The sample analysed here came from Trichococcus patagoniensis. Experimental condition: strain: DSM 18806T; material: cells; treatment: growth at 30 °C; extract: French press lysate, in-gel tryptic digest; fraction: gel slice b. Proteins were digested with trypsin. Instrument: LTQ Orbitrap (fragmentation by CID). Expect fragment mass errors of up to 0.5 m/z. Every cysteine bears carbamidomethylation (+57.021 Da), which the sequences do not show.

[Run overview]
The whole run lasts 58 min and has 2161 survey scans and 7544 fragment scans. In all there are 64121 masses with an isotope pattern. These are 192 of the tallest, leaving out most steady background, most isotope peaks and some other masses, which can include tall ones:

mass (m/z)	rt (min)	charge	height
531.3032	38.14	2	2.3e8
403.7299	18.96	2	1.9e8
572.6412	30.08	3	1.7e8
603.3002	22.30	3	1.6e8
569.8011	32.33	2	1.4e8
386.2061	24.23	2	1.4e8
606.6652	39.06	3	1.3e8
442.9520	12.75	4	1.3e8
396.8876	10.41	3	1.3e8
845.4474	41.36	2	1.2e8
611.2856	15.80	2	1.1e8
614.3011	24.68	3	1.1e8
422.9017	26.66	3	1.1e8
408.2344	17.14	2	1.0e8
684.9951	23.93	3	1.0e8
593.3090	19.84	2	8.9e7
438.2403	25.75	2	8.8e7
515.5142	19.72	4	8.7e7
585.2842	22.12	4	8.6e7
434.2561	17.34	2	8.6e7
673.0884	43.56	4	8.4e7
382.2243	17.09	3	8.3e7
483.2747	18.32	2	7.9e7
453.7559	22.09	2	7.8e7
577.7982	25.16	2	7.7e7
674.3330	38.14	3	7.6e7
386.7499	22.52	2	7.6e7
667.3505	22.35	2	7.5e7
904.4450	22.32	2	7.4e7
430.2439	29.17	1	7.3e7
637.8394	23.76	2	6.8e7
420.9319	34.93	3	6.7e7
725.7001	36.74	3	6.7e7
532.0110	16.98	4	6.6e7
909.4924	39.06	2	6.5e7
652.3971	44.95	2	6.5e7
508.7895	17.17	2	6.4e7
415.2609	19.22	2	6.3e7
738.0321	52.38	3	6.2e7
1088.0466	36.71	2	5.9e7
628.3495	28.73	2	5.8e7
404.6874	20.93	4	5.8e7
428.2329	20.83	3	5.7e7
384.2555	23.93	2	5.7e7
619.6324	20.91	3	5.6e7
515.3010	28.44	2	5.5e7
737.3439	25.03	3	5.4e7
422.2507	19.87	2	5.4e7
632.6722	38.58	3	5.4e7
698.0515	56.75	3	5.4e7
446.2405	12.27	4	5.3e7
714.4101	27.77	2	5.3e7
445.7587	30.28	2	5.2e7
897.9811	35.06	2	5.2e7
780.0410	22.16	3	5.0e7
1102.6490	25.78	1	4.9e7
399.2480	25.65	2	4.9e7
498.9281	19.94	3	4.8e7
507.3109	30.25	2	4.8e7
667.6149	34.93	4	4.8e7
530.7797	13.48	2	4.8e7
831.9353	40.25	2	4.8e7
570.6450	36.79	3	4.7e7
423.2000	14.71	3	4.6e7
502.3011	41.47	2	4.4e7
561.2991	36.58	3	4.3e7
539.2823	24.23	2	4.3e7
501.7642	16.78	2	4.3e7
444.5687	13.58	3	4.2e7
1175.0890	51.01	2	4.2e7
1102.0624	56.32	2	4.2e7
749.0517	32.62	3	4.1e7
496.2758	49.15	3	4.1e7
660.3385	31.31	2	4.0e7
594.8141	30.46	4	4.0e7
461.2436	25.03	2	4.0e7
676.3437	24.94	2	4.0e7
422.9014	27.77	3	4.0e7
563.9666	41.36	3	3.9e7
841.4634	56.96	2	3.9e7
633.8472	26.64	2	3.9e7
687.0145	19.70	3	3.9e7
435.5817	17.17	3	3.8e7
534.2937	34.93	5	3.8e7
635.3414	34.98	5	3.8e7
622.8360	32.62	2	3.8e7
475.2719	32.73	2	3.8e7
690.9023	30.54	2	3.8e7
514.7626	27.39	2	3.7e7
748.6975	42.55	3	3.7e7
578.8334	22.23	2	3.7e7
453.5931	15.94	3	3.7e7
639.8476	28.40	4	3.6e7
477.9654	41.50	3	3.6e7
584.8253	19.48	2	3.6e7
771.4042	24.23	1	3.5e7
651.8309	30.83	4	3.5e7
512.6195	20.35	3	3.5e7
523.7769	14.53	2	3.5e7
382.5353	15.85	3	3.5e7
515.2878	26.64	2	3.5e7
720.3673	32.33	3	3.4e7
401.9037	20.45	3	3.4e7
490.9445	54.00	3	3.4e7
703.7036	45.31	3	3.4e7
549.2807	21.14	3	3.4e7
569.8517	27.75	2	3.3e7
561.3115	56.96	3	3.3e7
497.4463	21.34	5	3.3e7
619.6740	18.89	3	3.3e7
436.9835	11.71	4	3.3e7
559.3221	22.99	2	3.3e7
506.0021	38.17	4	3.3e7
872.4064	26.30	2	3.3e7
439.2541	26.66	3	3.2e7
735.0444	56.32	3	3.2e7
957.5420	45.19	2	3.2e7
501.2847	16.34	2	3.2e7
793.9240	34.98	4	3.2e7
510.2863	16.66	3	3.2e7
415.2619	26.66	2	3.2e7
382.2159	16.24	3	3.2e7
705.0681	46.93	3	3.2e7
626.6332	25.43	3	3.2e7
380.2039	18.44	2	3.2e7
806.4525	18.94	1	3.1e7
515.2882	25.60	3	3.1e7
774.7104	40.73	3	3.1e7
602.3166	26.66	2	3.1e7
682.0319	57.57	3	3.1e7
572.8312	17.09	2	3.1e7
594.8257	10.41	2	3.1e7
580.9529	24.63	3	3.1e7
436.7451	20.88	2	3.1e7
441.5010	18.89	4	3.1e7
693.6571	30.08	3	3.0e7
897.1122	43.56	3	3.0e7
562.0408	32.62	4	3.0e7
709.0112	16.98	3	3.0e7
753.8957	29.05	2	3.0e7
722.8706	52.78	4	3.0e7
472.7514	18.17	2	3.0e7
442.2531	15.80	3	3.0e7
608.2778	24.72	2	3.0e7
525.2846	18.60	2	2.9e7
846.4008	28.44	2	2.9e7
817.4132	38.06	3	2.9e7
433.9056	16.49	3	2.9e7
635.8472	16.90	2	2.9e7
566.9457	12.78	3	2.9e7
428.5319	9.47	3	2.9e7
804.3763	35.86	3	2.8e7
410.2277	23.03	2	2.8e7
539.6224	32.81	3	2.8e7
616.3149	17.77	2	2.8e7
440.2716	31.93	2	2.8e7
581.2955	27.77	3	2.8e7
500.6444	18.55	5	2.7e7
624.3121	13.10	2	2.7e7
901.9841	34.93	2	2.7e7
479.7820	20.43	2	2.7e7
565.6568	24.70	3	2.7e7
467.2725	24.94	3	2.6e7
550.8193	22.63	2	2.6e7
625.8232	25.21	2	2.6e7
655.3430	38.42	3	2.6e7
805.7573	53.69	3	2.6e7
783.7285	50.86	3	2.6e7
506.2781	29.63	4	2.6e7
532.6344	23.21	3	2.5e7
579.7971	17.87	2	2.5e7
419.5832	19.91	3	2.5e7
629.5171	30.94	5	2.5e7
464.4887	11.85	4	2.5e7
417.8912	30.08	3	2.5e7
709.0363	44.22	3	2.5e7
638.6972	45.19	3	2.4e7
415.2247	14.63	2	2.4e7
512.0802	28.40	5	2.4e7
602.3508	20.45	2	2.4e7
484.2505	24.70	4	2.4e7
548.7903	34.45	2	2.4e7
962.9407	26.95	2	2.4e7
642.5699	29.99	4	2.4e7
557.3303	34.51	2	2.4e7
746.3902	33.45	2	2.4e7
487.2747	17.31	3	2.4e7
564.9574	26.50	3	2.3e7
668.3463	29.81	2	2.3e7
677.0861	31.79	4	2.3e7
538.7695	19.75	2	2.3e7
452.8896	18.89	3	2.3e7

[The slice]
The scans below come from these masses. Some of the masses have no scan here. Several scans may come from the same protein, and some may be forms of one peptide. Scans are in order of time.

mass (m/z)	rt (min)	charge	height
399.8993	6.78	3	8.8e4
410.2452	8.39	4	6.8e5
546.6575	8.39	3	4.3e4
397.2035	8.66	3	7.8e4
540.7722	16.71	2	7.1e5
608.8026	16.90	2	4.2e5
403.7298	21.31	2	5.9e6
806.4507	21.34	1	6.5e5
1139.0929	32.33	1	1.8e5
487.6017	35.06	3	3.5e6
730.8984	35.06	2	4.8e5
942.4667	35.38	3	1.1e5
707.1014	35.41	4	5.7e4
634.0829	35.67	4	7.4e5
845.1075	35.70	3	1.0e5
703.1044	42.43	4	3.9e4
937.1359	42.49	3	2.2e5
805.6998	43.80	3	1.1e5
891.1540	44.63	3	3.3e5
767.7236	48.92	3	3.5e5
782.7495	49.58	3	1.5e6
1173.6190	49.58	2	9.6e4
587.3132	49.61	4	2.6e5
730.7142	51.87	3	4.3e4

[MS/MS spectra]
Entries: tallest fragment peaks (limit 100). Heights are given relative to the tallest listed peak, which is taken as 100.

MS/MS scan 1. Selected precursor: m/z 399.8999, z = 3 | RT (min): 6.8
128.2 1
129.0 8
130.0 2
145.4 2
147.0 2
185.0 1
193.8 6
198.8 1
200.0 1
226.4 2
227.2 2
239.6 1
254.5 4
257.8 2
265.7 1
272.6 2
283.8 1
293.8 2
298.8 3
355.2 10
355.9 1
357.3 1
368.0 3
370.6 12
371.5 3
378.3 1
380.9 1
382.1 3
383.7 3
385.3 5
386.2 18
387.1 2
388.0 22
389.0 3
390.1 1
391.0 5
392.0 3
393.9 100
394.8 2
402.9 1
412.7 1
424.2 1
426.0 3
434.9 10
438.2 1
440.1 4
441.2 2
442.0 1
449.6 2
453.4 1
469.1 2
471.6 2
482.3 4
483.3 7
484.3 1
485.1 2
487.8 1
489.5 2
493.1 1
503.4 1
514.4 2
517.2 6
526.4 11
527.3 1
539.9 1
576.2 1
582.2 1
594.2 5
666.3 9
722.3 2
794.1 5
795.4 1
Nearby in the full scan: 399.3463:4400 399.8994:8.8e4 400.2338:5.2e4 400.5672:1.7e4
Peak labels:
y1 +K 147.0
y4 +PAA 386.2
y4^2 193.8
y7^2 +PEK 370.6
y8^2 +K 434.9
b10^2 526.4
y1-18 129.0
b6-18 666.3
prec-18^3 393.9
y4+i 387.1
Leading candidate: ETVKPEKPAAK (firm, 99%)
From: RNA polymerase sigma factor SigA (sigA, A0A2T5ILM1)

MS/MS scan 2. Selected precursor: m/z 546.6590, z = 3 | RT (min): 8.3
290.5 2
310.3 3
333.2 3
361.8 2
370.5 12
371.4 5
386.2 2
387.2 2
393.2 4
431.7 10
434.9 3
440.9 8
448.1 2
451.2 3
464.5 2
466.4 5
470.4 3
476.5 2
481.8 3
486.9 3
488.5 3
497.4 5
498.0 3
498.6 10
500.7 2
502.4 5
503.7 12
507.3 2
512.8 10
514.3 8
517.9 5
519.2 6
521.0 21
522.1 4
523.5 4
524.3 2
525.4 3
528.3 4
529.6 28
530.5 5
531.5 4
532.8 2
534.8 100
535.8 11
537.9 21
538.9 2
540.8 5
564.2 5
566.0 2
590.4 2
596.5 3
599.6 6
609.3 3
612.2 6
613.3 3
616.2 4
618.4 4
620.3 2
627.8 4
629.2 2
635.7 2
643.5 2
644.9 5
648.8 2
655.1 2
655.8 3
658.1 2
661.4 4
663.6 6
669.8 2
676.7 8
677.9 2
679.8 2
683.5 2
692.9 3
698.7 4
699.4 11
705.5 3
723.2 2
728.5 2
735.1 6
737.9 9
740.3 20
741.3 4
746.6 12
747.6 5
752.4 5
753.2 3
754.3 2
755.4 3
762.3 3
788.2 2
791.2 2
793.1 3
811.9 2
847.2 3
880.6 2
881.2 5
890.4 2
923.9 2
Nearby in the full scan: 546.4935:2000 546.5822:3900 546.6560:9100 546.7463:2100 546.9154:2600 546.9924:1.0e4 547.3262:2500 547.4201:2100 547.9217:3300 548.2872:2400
Peak labels:
y4 386.2
y5 +K 514.3
y7 +PE 740.3
y7^2 370.5
y10^2 +TVK 534.8
b8-18^2 or b4 440.9
b14-17^2 or b14-18^2 737.9
b14^2 or y14-18^2 746.6
y7+i 741.3
Leading candidate: QLAKETVKPEKPAAK (firm, 99%)
From: RNA polymerase sigma factor SigA (sigA, A0A2T5ILM1)

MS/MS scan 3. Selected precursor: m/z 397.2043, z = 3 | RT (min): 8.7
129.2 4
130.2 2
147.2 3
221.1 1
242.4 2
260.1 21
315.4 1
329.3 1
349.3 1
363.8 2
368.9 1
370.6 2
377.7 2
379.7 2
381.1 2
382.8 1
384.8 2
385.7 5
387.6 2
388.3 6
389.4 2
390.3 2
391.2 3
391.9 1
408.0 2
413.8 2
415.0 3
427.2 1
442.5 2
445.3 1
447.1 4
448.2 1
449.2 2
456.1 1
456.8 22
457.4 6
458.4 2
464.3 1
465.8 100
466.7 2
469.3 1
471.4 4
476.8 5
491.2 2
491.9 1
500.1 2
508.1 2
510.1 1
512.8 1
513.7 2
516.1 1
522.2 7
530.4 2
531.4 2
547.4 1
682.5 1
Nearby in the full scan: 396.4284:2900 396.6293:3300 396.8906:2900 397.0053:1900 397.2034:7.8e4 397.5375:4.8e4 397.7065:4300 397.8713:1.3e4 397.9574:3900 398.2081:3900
Peak labels:
y1 +K 147.2
y2 +I 260.1
y7^2 413.8
y8^2 +D 471.4
b6^2 379.7
b8^2 +GD 465.8
b8-18^2 456.8
prec-18^3 391.2
Leading candidate: FTDRHTGDIK (good, 85%)
From: Tartronate-semialdehyde synthase (C8U37_12138, A0A2T5ICS6)

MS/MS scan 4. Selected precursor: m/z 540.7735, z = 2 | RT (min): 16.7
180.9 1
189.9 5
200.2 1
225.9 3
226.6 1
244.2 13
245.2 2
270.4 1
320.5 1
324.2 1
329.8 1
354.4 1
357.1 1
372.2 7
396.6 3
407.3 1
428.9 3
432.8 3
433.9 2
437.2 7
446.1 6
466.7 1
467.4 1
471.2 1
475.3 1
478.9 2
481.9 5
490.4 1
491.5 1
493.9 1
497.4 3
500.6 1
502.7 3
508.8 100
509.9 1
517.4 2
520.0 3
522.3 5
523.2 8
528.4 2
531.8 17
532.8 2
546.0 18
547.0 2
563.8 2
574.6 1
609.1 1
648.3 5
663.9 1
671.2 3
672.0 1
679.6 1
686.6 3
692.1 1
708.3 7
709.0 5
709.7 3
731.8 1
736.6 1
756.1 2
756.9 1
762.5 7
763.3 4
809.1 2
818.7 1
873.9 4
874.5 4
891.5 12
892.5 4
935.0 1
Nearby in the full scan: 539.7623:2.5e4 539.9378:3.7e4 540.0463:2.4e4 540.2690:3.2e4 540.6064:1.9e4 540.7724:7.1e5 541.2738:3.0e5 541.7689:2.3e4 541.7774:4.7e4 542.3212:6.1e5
Peak labels:
y2 +PK 244.2
y3 +K 372.2
y5 +LY 648.3
y6 +N 762.5
y7 +E 891.5
y7^2 446.1
b1 +[Acetyl]-M[Oxidation] 189.9
b4 +ENL 546.0
y7-17 874.5
prec-18^2 531.8
b4+i 547.0
y6+i 763.3
y7+i 892.5
Leading candidate: [Acetyl]-M[Oxidation]ENLYKPK (firm, 99%)
From: Glycosyltransferase involved in cell wall biosynthesis (C8U37_10237, A0A2T5IQ29)

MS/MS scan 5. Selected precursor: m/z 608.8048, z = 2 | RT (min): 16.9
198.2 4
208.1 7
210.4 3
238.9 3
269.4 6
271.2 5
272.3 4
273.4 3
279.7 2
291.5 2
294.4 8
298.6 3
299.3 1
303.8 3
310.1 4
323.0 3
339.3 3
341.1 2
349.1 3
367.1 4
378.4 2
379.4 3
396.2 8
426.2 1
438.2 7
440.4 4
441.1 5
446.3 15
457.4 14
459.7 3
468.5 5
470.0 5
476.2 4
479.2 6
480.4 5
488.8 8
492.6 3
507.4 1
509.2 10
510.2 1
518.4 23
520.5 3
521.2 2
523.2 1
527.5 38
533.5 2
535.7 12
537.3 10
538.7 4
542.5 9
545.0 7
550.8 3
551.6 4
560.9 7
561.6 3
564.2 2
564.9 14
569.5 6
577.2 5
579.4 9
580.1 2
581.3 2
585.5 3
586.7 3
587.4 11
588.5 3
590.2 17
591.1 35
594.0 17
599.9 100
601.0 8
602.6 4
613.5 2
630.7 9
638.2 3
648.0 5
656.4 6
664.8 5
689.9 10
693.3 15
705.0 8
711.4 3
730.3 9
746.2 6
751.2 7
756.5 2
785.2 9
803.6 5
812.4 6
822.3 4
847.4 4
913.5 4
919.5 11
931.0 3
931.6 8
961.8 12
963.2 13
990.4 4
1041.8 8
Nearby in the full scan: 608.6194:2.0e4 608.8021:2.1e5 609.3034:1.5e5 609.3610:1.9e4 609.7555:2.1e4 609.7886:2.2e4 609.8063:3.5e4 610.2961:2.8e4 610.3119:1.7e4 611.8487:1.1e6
Peak labels: -
Leading candidate: unassigned

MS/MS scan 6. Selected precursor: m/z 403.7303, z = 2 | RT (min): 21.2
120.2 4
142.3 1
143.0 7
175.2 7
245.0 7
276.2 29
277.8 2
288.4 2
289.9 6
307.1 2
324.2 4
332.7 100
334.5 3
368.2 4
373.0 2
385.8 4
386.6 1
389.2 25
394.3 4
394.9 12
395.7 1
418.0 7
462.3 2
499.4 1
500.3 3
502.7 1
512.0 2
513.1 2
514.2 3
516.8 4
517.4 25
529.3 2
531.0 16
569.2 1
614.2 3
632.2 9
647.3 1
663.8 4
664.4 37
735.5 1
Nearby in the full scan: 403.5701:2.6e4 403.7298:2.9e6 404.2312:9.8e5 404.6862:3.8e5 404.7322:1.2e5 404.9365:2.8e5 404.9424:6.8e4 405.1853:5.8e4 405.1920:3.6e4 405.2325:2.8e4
Peak labels:
y1 +R 175.2
y2 +T 276.2
y3 +I 389.2
y4 +Q 517.4
y5 +F 664.4
y5^2 332.7
y6^2 +A 368.2
b2 +AA 143.0
b4 +FQ 418.0
b5 +I 531.0
b6 +T 632.2
y4-17 500.3
b5-17 514.2
b6-18 614.2
prec-18^2 394.9
imm. F 120.2
Leading candidate: AAFQITR (firm, 99%)
From: UPF0210 protein C8U37_111108 (C8U37_111108, A0A2T5IJL5)

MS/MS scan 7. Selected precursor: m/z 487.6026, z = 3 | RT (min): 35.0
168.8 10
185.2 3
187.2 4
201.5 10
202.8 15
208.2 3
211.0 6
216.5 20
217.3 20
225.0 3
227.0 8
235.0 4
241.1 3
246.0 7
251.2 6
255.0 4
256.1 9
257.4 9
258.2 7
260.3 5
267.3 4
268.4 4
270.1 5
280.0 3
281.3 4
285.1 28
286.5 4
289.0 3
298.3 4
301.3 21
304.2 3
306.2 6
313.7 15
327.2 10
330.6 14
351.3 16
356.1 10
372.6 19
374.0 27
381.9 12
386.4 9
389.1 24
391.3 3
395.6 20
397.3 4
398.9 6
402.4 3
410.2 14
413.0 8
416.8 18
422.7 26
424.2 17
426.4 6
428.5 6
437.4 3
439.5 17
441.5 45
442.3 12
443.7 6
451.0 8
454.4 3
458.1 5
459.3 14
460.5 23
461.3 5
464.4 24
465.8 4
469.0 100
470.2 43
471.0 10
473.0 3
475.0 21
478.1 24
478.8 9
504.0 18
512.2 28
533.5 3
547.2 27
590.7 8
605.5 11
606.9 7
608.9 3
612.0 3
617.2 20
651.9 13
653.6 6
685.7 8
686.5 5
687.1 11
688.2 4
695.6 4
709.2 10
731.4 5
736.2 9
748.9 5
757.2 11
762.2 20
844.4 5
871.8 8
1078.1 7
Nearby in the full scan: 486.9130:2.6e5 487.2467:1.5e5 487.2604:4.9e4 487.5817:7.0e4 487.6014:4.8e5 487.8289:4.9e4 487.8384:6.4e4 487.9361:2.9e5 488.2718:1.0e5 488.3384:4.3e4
Peak labels:
y3 +TIR 389.1
y4 +D 504.0
y10^2 608.9
b6 731.4
b2-18 227.0
y7^2 or b7^2 422.7
y5 or b5 617.2
Leading candidate: MLRTDNILDTIR (good, 90%)
From: UPF0210 protein C8U37_111108 (C8U37_111108, A0A2T5IJL5)

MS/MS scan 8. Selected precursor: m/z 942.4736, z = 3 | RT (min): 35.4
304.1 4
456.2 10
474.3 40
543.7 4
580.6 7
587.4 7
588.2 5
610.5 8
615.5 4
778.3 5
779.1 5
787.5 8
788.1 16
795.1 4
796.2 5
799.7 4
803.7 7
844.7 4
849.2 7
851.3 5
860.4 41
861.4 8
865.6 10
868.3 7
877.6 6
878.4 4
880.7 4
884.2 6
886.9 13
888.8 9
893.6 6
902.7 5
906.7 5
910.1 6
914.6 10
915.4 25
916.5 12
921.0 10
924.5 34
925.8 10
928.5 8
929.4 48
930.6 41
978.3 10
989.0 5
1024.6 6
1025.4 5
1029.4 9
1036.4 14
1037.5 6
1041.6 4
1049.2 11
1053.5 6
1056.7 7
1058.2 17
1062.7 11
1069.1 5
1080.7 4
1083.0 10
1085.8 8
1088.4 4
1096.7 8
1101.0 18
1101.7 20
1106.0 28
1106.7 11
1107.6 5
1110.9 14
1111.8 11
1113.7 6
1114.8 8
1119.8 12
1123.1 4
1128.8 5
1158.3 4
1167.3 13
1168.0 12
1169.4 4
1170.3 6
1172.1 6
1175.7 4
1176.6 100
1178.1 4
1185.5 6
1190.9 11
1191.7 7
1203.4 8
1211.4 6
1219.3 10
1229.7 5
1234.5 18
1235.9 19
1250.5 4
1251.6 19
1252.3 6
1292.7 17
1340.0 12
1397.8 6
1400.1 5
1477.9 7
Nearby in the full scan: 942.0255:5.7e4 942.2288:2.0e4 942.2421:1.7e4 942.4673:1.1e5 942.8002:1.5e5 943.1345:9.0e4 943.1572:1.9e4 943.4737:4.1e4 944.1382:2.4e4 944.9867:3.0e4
Peak labels:
y4 474.3
y5 +L 587.4
y8 +EM[Oxidation]D 978.3
y10 +GA 1106.7
y11^2 +I 610.5
y14^2 +PEE 788.1
y16^2 +PT 886.9
y18^2 +RE 1029.4
y19^2 +G 1058.2
y21^2 +DL 1172.1
y22^2 +Q 1235.9
y23^2 +L 1292.7
b11 1251.6
b15^2 860.4
b16^2 +G 888.8
b18^2 +AE 989.0
b19^2 +M[Oxidation] 1062.7
b21^2 +DL 1176.6
y4-18 456.2
b17-18^2 915.4
b8 or b17^2 924.5
y19-18^2 or y9 1049.2
b24^2 or y24-18^2 1340.0
y10+i 1107.6
Leading candidate: QLLQDLGREPTPEEIGAEM[Oxidation]DLPTEK (firm, 99%)
From: RNA polymerase sigma factor SigA (sigA, A0A2T5ILM1)

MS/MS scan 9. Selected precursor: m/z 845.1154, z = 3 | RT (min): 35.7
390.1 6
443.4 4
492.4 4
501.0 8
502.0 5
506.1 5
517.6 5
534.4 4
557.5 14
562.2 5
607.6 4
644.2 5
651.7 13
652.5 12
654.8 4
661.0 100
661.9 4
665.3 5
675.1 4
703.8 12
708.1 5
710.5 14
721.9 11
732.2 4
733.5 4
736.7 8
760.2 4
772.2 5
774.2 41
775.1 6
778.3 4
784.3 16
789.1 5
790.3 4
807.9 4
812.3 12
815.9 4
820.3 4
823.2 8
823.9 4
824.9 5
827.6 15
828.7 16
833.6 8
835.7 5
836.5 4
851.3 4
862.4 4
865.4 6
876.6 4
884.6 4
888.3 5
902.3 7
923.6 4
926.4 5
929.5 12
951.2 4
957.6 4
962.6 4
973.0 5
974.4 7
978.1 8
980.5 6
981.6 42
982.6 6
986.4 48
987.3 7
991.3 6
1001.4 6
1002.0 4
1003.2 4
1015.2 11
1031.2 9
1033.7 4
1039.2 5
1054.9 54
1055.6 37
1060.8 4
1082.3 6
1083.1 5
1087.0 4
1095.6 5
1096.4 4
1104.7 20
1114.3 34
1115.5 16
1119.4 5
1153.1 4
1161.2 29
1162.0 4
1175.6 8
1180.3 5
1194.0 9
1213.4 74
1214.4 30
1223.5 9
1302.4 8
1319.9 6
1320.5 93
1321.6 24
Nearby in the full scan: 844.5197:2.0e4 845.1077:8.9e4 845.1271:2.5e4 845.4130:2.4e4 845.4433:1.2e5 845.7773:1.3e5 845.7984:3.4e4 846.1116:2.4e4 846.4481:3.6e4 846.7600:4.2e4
Peak labels:
y3 +NEK 390.1
y5 +FK 665.3
y7 +TV 865.4
y8 +D 980.5
y11 +GGE 1223.5
y12 +P 1320.5
y12^2 661.0
y13^2 +V 710.5
y14^2 +Q 774.2
y16^2 +FY 929.5
y18^2 +HN 1054.9
y19^2 +V 1104.7
y20^2 +L 1161.2
y21^3 +L 812.3
b5 562.2
b7 +NF 823.2
b9 +YQ 1114.3
b9^2 557.5
b10 +V 1213.4
b21^2 1194.0
y4-17 501.0
b13-18^2 or y18^3 703.8
b8 or y17^2 986.4
b10+i 1214.4
y12+i 1321.6
Leading candidate: VLLVHNFYQVPGGEDTVFKNEK (firm, 99%)
From: Glycosyltransferase involved in cell wall biosynthesis (C8U37_10237, A0A2T5IQ29)

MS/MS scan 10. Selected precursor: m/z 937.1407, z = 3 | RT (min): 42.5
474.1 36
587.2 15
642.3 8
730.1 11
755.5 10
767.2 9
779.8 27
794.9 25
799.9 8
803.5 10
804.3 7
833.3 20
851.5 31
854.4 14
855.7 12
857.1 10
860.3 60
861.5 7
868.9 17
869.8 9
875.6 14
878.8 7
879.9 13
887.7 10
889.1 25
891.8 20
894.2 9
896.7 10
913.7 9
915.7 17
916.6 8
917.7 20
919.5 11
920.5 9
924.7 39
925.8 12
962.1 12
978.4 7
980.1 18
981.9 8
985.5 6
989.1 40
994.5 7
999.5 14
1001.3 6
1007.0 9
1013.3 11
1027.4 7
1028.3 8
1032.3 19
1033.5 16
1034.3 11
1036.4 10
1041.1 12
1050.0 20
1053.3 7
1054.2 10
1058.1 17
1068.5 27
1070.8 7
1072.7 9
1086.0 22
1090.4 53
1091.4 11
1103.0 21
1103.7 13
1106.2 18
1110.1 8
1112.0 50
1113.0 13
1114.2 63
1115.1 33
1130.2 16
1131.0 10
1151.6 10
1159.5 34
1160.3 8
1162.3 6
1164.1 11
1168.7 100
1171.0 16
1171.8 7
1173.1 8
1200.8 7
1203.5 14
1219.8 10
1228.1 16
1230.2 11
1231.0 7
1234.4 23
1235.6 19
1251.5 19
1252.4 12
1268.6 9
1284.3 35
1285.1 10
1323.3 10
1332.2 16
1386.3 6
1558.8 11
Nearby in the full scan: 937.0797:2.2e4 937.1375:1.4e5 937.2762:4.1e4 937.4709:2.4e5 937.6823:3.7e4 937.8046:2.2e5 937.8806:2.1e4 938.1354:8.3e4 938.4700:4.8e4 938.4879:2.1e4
Against scan 8, the neutral mass is about 16.00 Da lighter. Recurring here: scan 8's b11, b15^2, b16^2, b18^2, y4 and y5. Moved by the same mass, divided by the ion's charge: that scan's b21^2 to 1168.7, y10 to 1090.4, y14^2 to 779.8, y16^2 to 878.8, y19^2 to 1050.0.
Peak labels:
y4 474.1
y5 +L 587.2
y7 +MD 833.3
y10 +GAE 1090.4
y11 +I 1203.5
y14^2 +PEE 779.8
y16^2 +PT 878.8
y19^2 +GRE 1050.0
y21^2 +DL 1164.1
y22^2 +Q 1228.1
y23^2 +L 1284.3
b11 1251.5
b15^2 860.3
b16^2 +G 889.1
b17^2 +A 924.7
b18^2 +E 989.1
b20^2 +MD 1112.0
b21^2 +L 1168.7
b14-18^2 794.9
b15-18^2 851.5
b21-18^2 1159.5
b24^2 or y24-18^2 1332.2
y10+i 1091.4
b11+i 1252.4
Leading candidate: QLLQDLGREPTPEEIGAEMDLPTEK (firm, 99%)
From: RNA polymerase sigma factor SigA (sigA, A0A2T5ILM1)

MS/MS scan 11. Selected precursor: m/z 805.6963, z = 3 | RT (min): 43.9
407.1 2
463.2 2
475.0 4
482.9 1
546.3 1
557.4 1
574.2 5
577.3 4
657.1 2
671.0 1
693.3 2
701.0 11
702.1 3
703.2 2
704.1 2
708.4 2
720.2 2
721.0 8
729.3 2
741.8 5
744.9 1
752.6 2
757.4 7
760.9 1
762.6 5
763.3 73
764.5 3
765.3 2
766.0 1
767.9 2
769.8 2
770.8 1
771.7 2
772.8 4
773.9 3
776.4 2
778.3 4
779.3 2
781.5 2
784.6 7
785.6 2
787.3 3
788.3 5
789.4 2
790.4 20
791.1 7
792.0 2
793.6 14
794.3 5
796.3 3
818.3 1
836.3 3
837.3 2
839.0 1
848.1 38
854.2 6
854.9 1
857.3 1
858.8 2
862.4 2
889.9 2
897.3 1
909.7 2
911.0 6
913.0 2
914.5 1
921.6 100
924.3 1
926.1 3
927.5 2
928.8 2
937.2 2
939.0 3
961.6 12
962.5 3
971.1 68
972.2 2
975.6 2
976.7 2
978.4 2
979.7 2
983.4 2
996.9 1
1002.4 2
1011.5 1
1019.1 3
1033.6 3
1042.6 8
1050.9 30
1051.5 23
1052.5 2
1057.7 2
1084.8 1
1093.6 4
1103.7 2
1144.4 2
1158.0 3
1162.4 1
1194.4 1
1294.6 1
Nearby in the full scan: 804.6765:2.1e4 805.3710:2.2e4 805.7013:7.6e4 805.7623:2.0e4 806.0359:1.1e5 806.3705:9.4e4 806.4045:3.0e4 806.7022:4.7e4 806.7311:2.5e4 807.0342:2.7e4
Peak labels:
y13^2 790.4
y14^2 +D 848.1
y15^2 +M[Oxidation] 921.6
y16^2 +V 971.1
y17^2 +C 1050.9
y17^3 701.0
y18^3 +W 763.3
b5 574.2
b7 +M[Oxidation]D 836.3
b17^2 1019.1
y6-18 793.6
b7+i 837.3
Leading candidate: GAWCVM[Oxidation]DPNDTVEIFREGFR (good, 90%)
From: Tartronate-semialdehyde synthase (C8U37_12138, A0A2T5ICS6)

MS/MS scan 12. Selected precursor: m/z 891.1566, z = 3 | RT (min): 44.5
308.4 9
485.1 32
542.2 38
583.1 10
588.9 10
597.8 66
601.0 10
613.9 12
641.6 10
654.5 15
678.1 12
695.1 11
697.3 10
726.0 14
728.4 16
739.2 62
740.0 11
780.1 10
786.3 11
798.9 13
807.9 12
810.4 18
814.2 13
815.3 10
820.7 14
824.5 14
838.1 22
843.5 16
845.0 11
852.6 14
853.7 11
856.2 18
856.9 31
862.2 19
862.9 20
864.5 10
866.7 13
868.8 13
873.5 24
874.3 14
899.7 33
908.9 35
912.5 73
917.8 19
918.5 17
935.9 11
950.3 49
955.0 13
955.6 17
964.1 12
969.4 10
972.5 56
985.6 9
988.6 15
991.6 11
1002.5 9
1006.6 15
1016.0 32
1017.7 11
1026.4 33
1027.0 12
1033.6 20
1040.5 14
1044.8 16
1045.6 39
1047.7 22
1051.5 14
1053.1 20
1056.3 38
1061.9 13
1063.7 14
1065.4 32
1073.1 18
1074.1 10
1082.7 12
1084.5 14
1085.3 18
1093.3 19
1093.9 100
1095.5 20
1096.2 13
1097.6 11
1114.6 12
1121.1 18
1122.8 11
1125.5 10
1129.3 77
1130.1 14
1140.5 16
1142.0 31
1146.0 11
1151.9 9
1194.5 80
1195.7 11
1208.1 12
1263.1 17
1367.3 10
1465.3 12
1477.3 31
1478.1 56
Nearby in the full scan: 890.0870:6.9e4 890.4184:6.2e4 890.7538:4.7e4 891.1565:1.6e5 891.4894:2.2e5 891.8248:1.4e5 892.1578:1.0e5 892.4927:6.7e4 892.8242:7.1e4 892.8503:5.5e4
Peak labels:
y5 485.1
y6 +G 542.2
y8 +SV 728.4
y11 +IGA 969.4
y12 +A 1040.5
y13 +G 1097.6
y14 +P 1194.5
y14^2 597.8
y15^2 +I 654.5
b11 1045.6
b15^2 739.2
b19^2 908.9
b21^2 +GA 972.5
b22^2 +S 1016.0
b23^2 +V 1065.4
b24^2 +G 1093.9
b25^2 +A 1129.3
b12-18 1084.5
y18^2 or b9-17 814.2
b28^2 or y28-18^2 1263.1
Leading candidate: KYLPSGGAGTLGFDIPGAIGASVGAPGIK (firm, 99%)
From: Tartronate-semialdehyde synthase (C8U37_12138, A0A2T5ICS6)

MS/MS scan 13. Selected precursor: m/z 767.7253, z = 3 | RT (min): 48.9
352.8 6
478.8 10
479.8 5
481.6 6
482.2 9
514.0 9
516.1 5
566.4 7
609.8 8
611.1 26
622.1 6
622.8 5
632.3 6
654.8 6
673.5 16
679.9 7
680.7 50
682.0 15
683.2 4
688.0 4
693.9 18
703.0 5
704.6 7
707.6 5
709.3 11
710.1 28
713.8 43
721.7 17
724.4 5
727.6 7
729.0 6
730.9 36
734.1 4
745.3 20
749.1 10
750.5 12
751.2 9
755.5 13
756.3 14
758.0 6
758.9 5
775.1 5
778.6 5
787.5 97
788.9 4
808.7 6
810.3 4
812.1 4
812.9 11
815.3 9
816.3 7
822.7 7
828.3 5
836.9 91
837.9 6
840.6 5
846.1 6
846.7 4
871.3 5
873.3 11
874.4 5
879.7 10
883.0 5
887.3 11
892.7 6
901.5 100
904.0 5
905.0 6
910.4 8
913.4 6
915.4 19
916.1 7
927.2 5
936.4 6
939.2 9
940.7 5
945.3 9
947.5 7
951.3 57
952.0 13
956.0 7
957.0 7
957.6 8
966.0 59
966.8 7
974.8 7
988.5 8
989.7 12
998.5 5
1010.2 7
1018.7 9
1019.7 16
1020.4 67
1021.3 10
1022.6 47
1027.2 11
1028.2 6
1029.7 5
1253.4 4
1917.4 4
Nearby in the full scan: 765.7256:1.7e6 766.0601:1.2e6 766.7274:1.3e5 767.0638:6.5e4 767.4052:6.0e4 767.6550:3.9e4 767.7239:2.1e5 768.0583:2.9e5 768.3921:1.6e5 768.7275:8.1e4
Peak labels:
y7 915.4
y9^2 +TD 566.4
y10^2 +L 622.8
y11^2 +T 673.5
y12^2 +D 730.9
y13^2 +L 787.5
y15^2 +EV 901.5
y16^2 +E 966.0
y17^2 +L 1022.6
y17^3 682.0
b8^2 478.8
b12^2 693.9
b4-18 482.2
Leading candidate: EQLEEVLDTLTDREENVLR (firm, 99%)
From: RNA polymerase sigma factor SigA (sigA, A0A2T5ILM1)

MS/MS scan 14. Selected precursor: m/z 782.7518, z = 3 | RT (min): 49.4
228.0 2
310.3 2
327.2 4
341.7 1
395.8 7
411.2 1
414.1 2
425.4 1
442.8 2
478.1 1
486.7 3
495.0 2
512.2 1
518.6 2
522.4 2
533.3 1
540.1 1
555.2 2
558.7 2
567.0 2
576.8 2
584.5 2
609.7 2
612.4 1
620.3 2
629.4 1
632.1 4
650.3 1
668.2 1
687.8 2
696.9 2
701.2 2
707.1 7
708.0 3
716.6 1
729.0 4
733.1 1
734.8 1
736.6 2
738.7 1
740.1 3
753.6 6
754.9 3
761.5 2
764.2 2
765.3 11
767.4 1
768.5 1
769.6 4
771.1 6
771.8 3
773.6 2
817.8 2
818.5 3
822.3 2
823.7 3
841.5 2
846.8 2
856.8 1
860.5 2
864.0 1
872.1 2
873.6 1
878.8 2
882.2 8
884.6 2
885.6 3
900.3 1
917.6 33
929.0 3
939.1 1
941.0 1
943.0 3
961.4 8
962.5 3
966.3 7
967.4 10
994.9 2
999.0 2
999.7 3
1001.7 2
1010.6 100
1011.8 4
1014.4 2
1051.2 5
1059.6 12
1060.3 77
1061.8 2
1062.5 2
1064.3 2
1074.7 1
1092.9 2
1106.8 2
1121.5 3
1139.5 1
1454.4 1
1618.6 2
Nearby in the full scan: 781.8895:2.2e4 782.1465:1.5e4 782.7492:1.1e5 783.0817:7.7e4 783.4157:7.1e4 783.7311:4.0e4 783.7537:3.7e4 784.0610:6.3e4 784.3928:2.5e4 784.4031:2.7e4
Peak labels:
y8^2 442.8
y13^2 753.6
y15^2 +QE 882.2
y16^2 +A 917.6
y17^2 +V 967.4
y18^2 +S 1010.6
y19^2 +V 1060.3
b3 +NLV 327.2
b4 +S 414.1
b15 1618.6
y18-18^2 1001.7
y19-18^2 1051.2
Leading candidate: NLVSVAQEIEDTYGVPITNKR (firm, 99%)
From: UPF0210 protein C8U37_111108 (C8U37_111108, A0A2T5IJL5)

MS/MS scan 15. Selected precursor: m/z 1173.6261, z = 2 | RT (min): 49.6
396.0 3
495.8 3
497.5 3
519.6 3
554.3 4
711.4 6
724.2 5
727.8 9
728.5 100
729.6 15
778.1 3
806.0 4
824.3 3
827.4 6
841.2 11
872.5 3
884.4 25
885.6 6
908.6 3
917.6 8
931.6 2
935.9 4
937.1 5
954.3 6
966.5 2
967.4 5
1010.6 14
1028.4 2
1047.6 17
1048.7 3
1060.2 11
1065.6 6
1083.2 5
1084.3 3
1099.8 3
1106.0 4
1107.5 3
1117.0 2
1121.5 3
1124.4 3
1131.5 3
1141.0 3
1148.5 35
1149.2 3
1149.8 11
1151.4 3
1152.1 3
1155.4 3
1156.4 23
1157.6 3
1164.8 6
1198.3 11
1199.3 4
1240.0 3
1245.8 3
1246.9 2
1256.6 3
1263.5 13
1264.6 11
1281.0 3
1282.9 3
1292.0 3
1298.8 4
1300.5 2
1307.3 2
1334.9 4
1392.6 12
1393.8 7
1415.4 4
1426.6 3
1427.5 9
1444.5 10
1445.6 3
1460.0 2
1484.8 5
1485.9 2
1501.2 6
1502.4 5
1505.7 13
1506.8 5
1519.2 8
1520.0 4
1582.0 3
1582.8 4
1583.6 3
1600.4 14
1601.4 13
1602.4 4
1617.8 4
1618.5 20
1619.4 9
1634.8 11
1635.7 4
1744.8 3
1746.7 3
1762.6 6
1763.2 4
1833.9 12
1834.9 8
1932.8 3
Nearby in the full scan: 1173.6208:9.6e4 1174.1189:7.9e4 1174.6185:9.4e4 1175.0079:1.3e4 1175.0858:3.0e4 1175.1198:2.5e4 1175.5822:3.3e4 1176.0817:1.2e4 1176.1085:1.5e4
Same neutral mass as scan 14, in a different charge state and at about the same time. Recurring here: scan 14's b15, y16^2, y18^2 and y19^2.
Peak labels:
y6 728.5
y7 +V 827.4
y8 +G 884.4
y9 +Y 1047.6
y10 +T 1148.5
y11 +D 1263.5
y12 +E 1392.6
y13 +I 1505.7
y14 +E 1634.8
y16 +AQ 1833.9
y16^2 917.6
y17 +V 1932.8
y18^2 +S 1010.6
y19^2 +V 1060.2
b8 841.2
b9 +I 954.3
b11 +ED 1198.3
b15 1618.5
y10-17 1131.5
y15-18 1744.8
b4-18 396.0
b8-17 824.3
b13-18 1444.5
y6+i 729.6
y9+i 1048.7
b11+i 1199.3
y11+i 1264.6
y13+i 1506.8
b15+i 1619.4
y14+i 1635.7
y16+i 1834.9
Leading candidate: NLVSVAQEIEDTYGVPITNKR (firm, 99%)
From: UPF0210 protein C8U37_111108 (C8U37_111108, A0A2T5IJL5)

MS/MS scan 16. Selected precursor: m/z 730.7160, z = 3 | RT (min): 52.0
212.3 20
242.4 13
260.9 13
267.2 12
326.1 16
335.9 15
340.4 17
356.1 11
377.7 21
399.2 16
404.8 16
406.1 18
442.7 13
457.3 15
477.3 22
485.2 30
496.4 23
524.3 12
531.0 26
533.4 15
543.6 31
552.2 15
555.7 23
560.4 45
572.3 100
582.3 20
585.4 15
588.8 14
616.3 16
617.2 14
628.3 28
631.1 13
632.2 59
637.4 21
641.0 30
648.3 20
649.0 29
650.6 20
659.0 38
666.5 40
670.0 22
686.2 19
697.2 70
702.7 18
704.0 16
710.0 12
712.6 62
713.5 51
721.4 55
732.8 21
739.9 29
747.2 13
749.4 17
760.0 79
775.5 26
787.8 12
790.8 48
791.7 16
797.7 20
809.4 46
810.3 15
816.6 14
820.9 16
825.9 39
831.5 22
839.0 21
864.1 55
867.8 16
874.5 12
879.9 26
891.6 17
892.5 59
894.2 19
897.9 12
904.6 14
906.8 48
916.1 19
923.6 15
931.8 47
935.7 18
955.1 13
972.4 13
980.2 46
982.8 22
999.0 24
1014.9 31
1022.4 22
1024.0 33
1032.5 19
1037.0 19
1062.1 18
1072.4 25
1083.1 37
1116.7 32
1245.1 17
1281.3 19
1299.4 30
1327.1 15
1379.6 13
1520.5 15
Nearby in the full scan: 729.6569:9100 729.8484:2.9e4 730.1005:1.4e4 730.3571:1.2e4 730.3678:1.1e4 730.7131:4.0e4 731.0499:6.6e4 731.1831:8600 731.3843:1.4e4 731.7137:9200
Peak labels:
y2 +NK 260.9
y5 +PIT 572.3
y8 +YGV 891.6
y13^2 739.9
b12 1299.4
b12^2 650.6
b14^2 +YG 760.0
b19^2 1022.4
b10-18^2 533.4
Leading candidate: NLVSVAQEIEDTYGVPITNK (good, 90%)
From: UPF0210 protein C8U37_111108 (C8U37_111108, A0A2T5IJL5)

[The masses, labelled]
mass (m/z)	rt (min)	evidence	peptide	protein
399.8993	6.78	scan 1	ETVKPEKPAAK	sigA
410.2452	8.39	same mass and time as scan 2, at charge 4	QLAKETVKPEKPAAK	sigA
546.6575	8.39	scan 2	QLAKETVKPEKPAAK	sigA
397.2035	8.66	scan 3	FTDRHTGDIK	Tartronate-semialdehyde synthase (A0A2T5ICS6)
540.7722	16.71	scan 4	[Acetyl]-M[Oxidation]ENLYKPK	Glycosyltransferase involved in cell wall biosynthesis (A0A2T5IQ29)
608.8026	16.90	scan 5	unknown	-
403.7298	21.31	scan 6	AAFQITR	UPF0210 protein C8U37_111108 (A0A2T5IJL5)
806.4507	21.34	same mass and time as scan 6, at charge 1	AAFQITR	UPF0210 protein C8U37_111108 (A0A2T5IJL5)
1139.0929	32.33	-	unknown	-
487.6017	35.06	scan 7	MLRTDNILDTIR	UPF0210 protein C8U37_111108 (A0A2T5IJL5)
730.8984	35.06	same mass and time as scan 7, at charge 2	MLRTDNILDTIR	UPF0210 protein C8U37_111108 (A0A2T5IJL5)
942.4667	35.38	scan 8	QLLQDLGREPTPEEIGAEM[Oxidation]DLPTEK	sigA
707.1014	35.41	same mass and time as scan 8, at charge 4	QLLQDLGREPTPEEIGAEM[Oxidation]DLPTEK	sigA
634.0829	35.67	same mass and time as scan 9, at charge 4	VLLVHNFYQVPGGEDTVFKNEK	Glycosyltransferase involved in cell wall biosynthesis (A0A2T5IQ29)
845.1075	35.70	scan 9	VLLVHNFYQVPGGEDTVFKNEK	Glycosyltransferase involved in cell wall biosynthesis (A0A2T5IQ29)
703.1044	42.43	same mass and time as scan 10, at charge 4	QLLQDLGREPTPEEIGAEMDLPTEK	sigA
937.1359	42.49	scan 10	QLLQDLGREPTPEEIGAEMDLPTEK	sigA
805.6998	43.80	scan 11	GAWCVM[Oxidation]DPNDTVEIFREGFR	Tartronate-semialdehyde synthase (A0A2T5ICS6)
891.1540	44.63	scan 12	KYLPSGGAGTLGFDIPGAIGASVGAPGIK	Tartronate-semialdehyde synthase (A0A2T5ICS6)
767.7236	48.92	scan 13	EQLEEVLDTLTDREENVLR	sigA
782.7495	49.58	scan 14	NLVSVAQEIEDTYGVPITNKR	UPF0210 protein C8U37_111108 (A0A2T5IJL5)
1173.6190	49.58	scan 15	NLVSVAQEIEDTYGVPITNKR	UPF0210 protein C8U37_111108 (A0A2T5IJL5)
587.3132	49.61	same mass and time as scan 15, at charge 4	NLVSVAQEIEDTYGVPITNKR	UPF0210 protein C8U37_111108 (A0A2T5IJL5)
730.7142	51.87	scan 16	NLVSVAQEIEDTYGVPITNK	UPF0210 protein C8U37_111108 (A0A2T5IJL5)

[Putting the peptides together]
- Scans 1, 2, 8, 10 and 13: 4 peptides of RNA polymerase sigma factor SigA (sigA, A0A2T5ILM1). These scans cover residues 74-88, 234-258 and 307-325 of its 377 residues.
- Scans 3, 11 and 12: 3 peptides of Tartronate-semialdehyde synthase (C8U37_12138, A0A2T5ICS6). These scans cover residues 125-144, 277-286 and 403-431 of its 555 residues.
- Scans 4 and 9: 2 peptides of Glycosyltransferase involved in cell wall biosynthesis (C8U37_10237, A0A2T5IQ29). These scans cover residues 1-30 of its 396 residues.
- Scans 6, 7, 14, 15 and 16: 4 peptides of UPF0210 protein C8U37_111108 (C8U37_111108, A0A2T5IJL5). These scans cover residues 1-12, 55-75 and 246-252 of its 452 residues.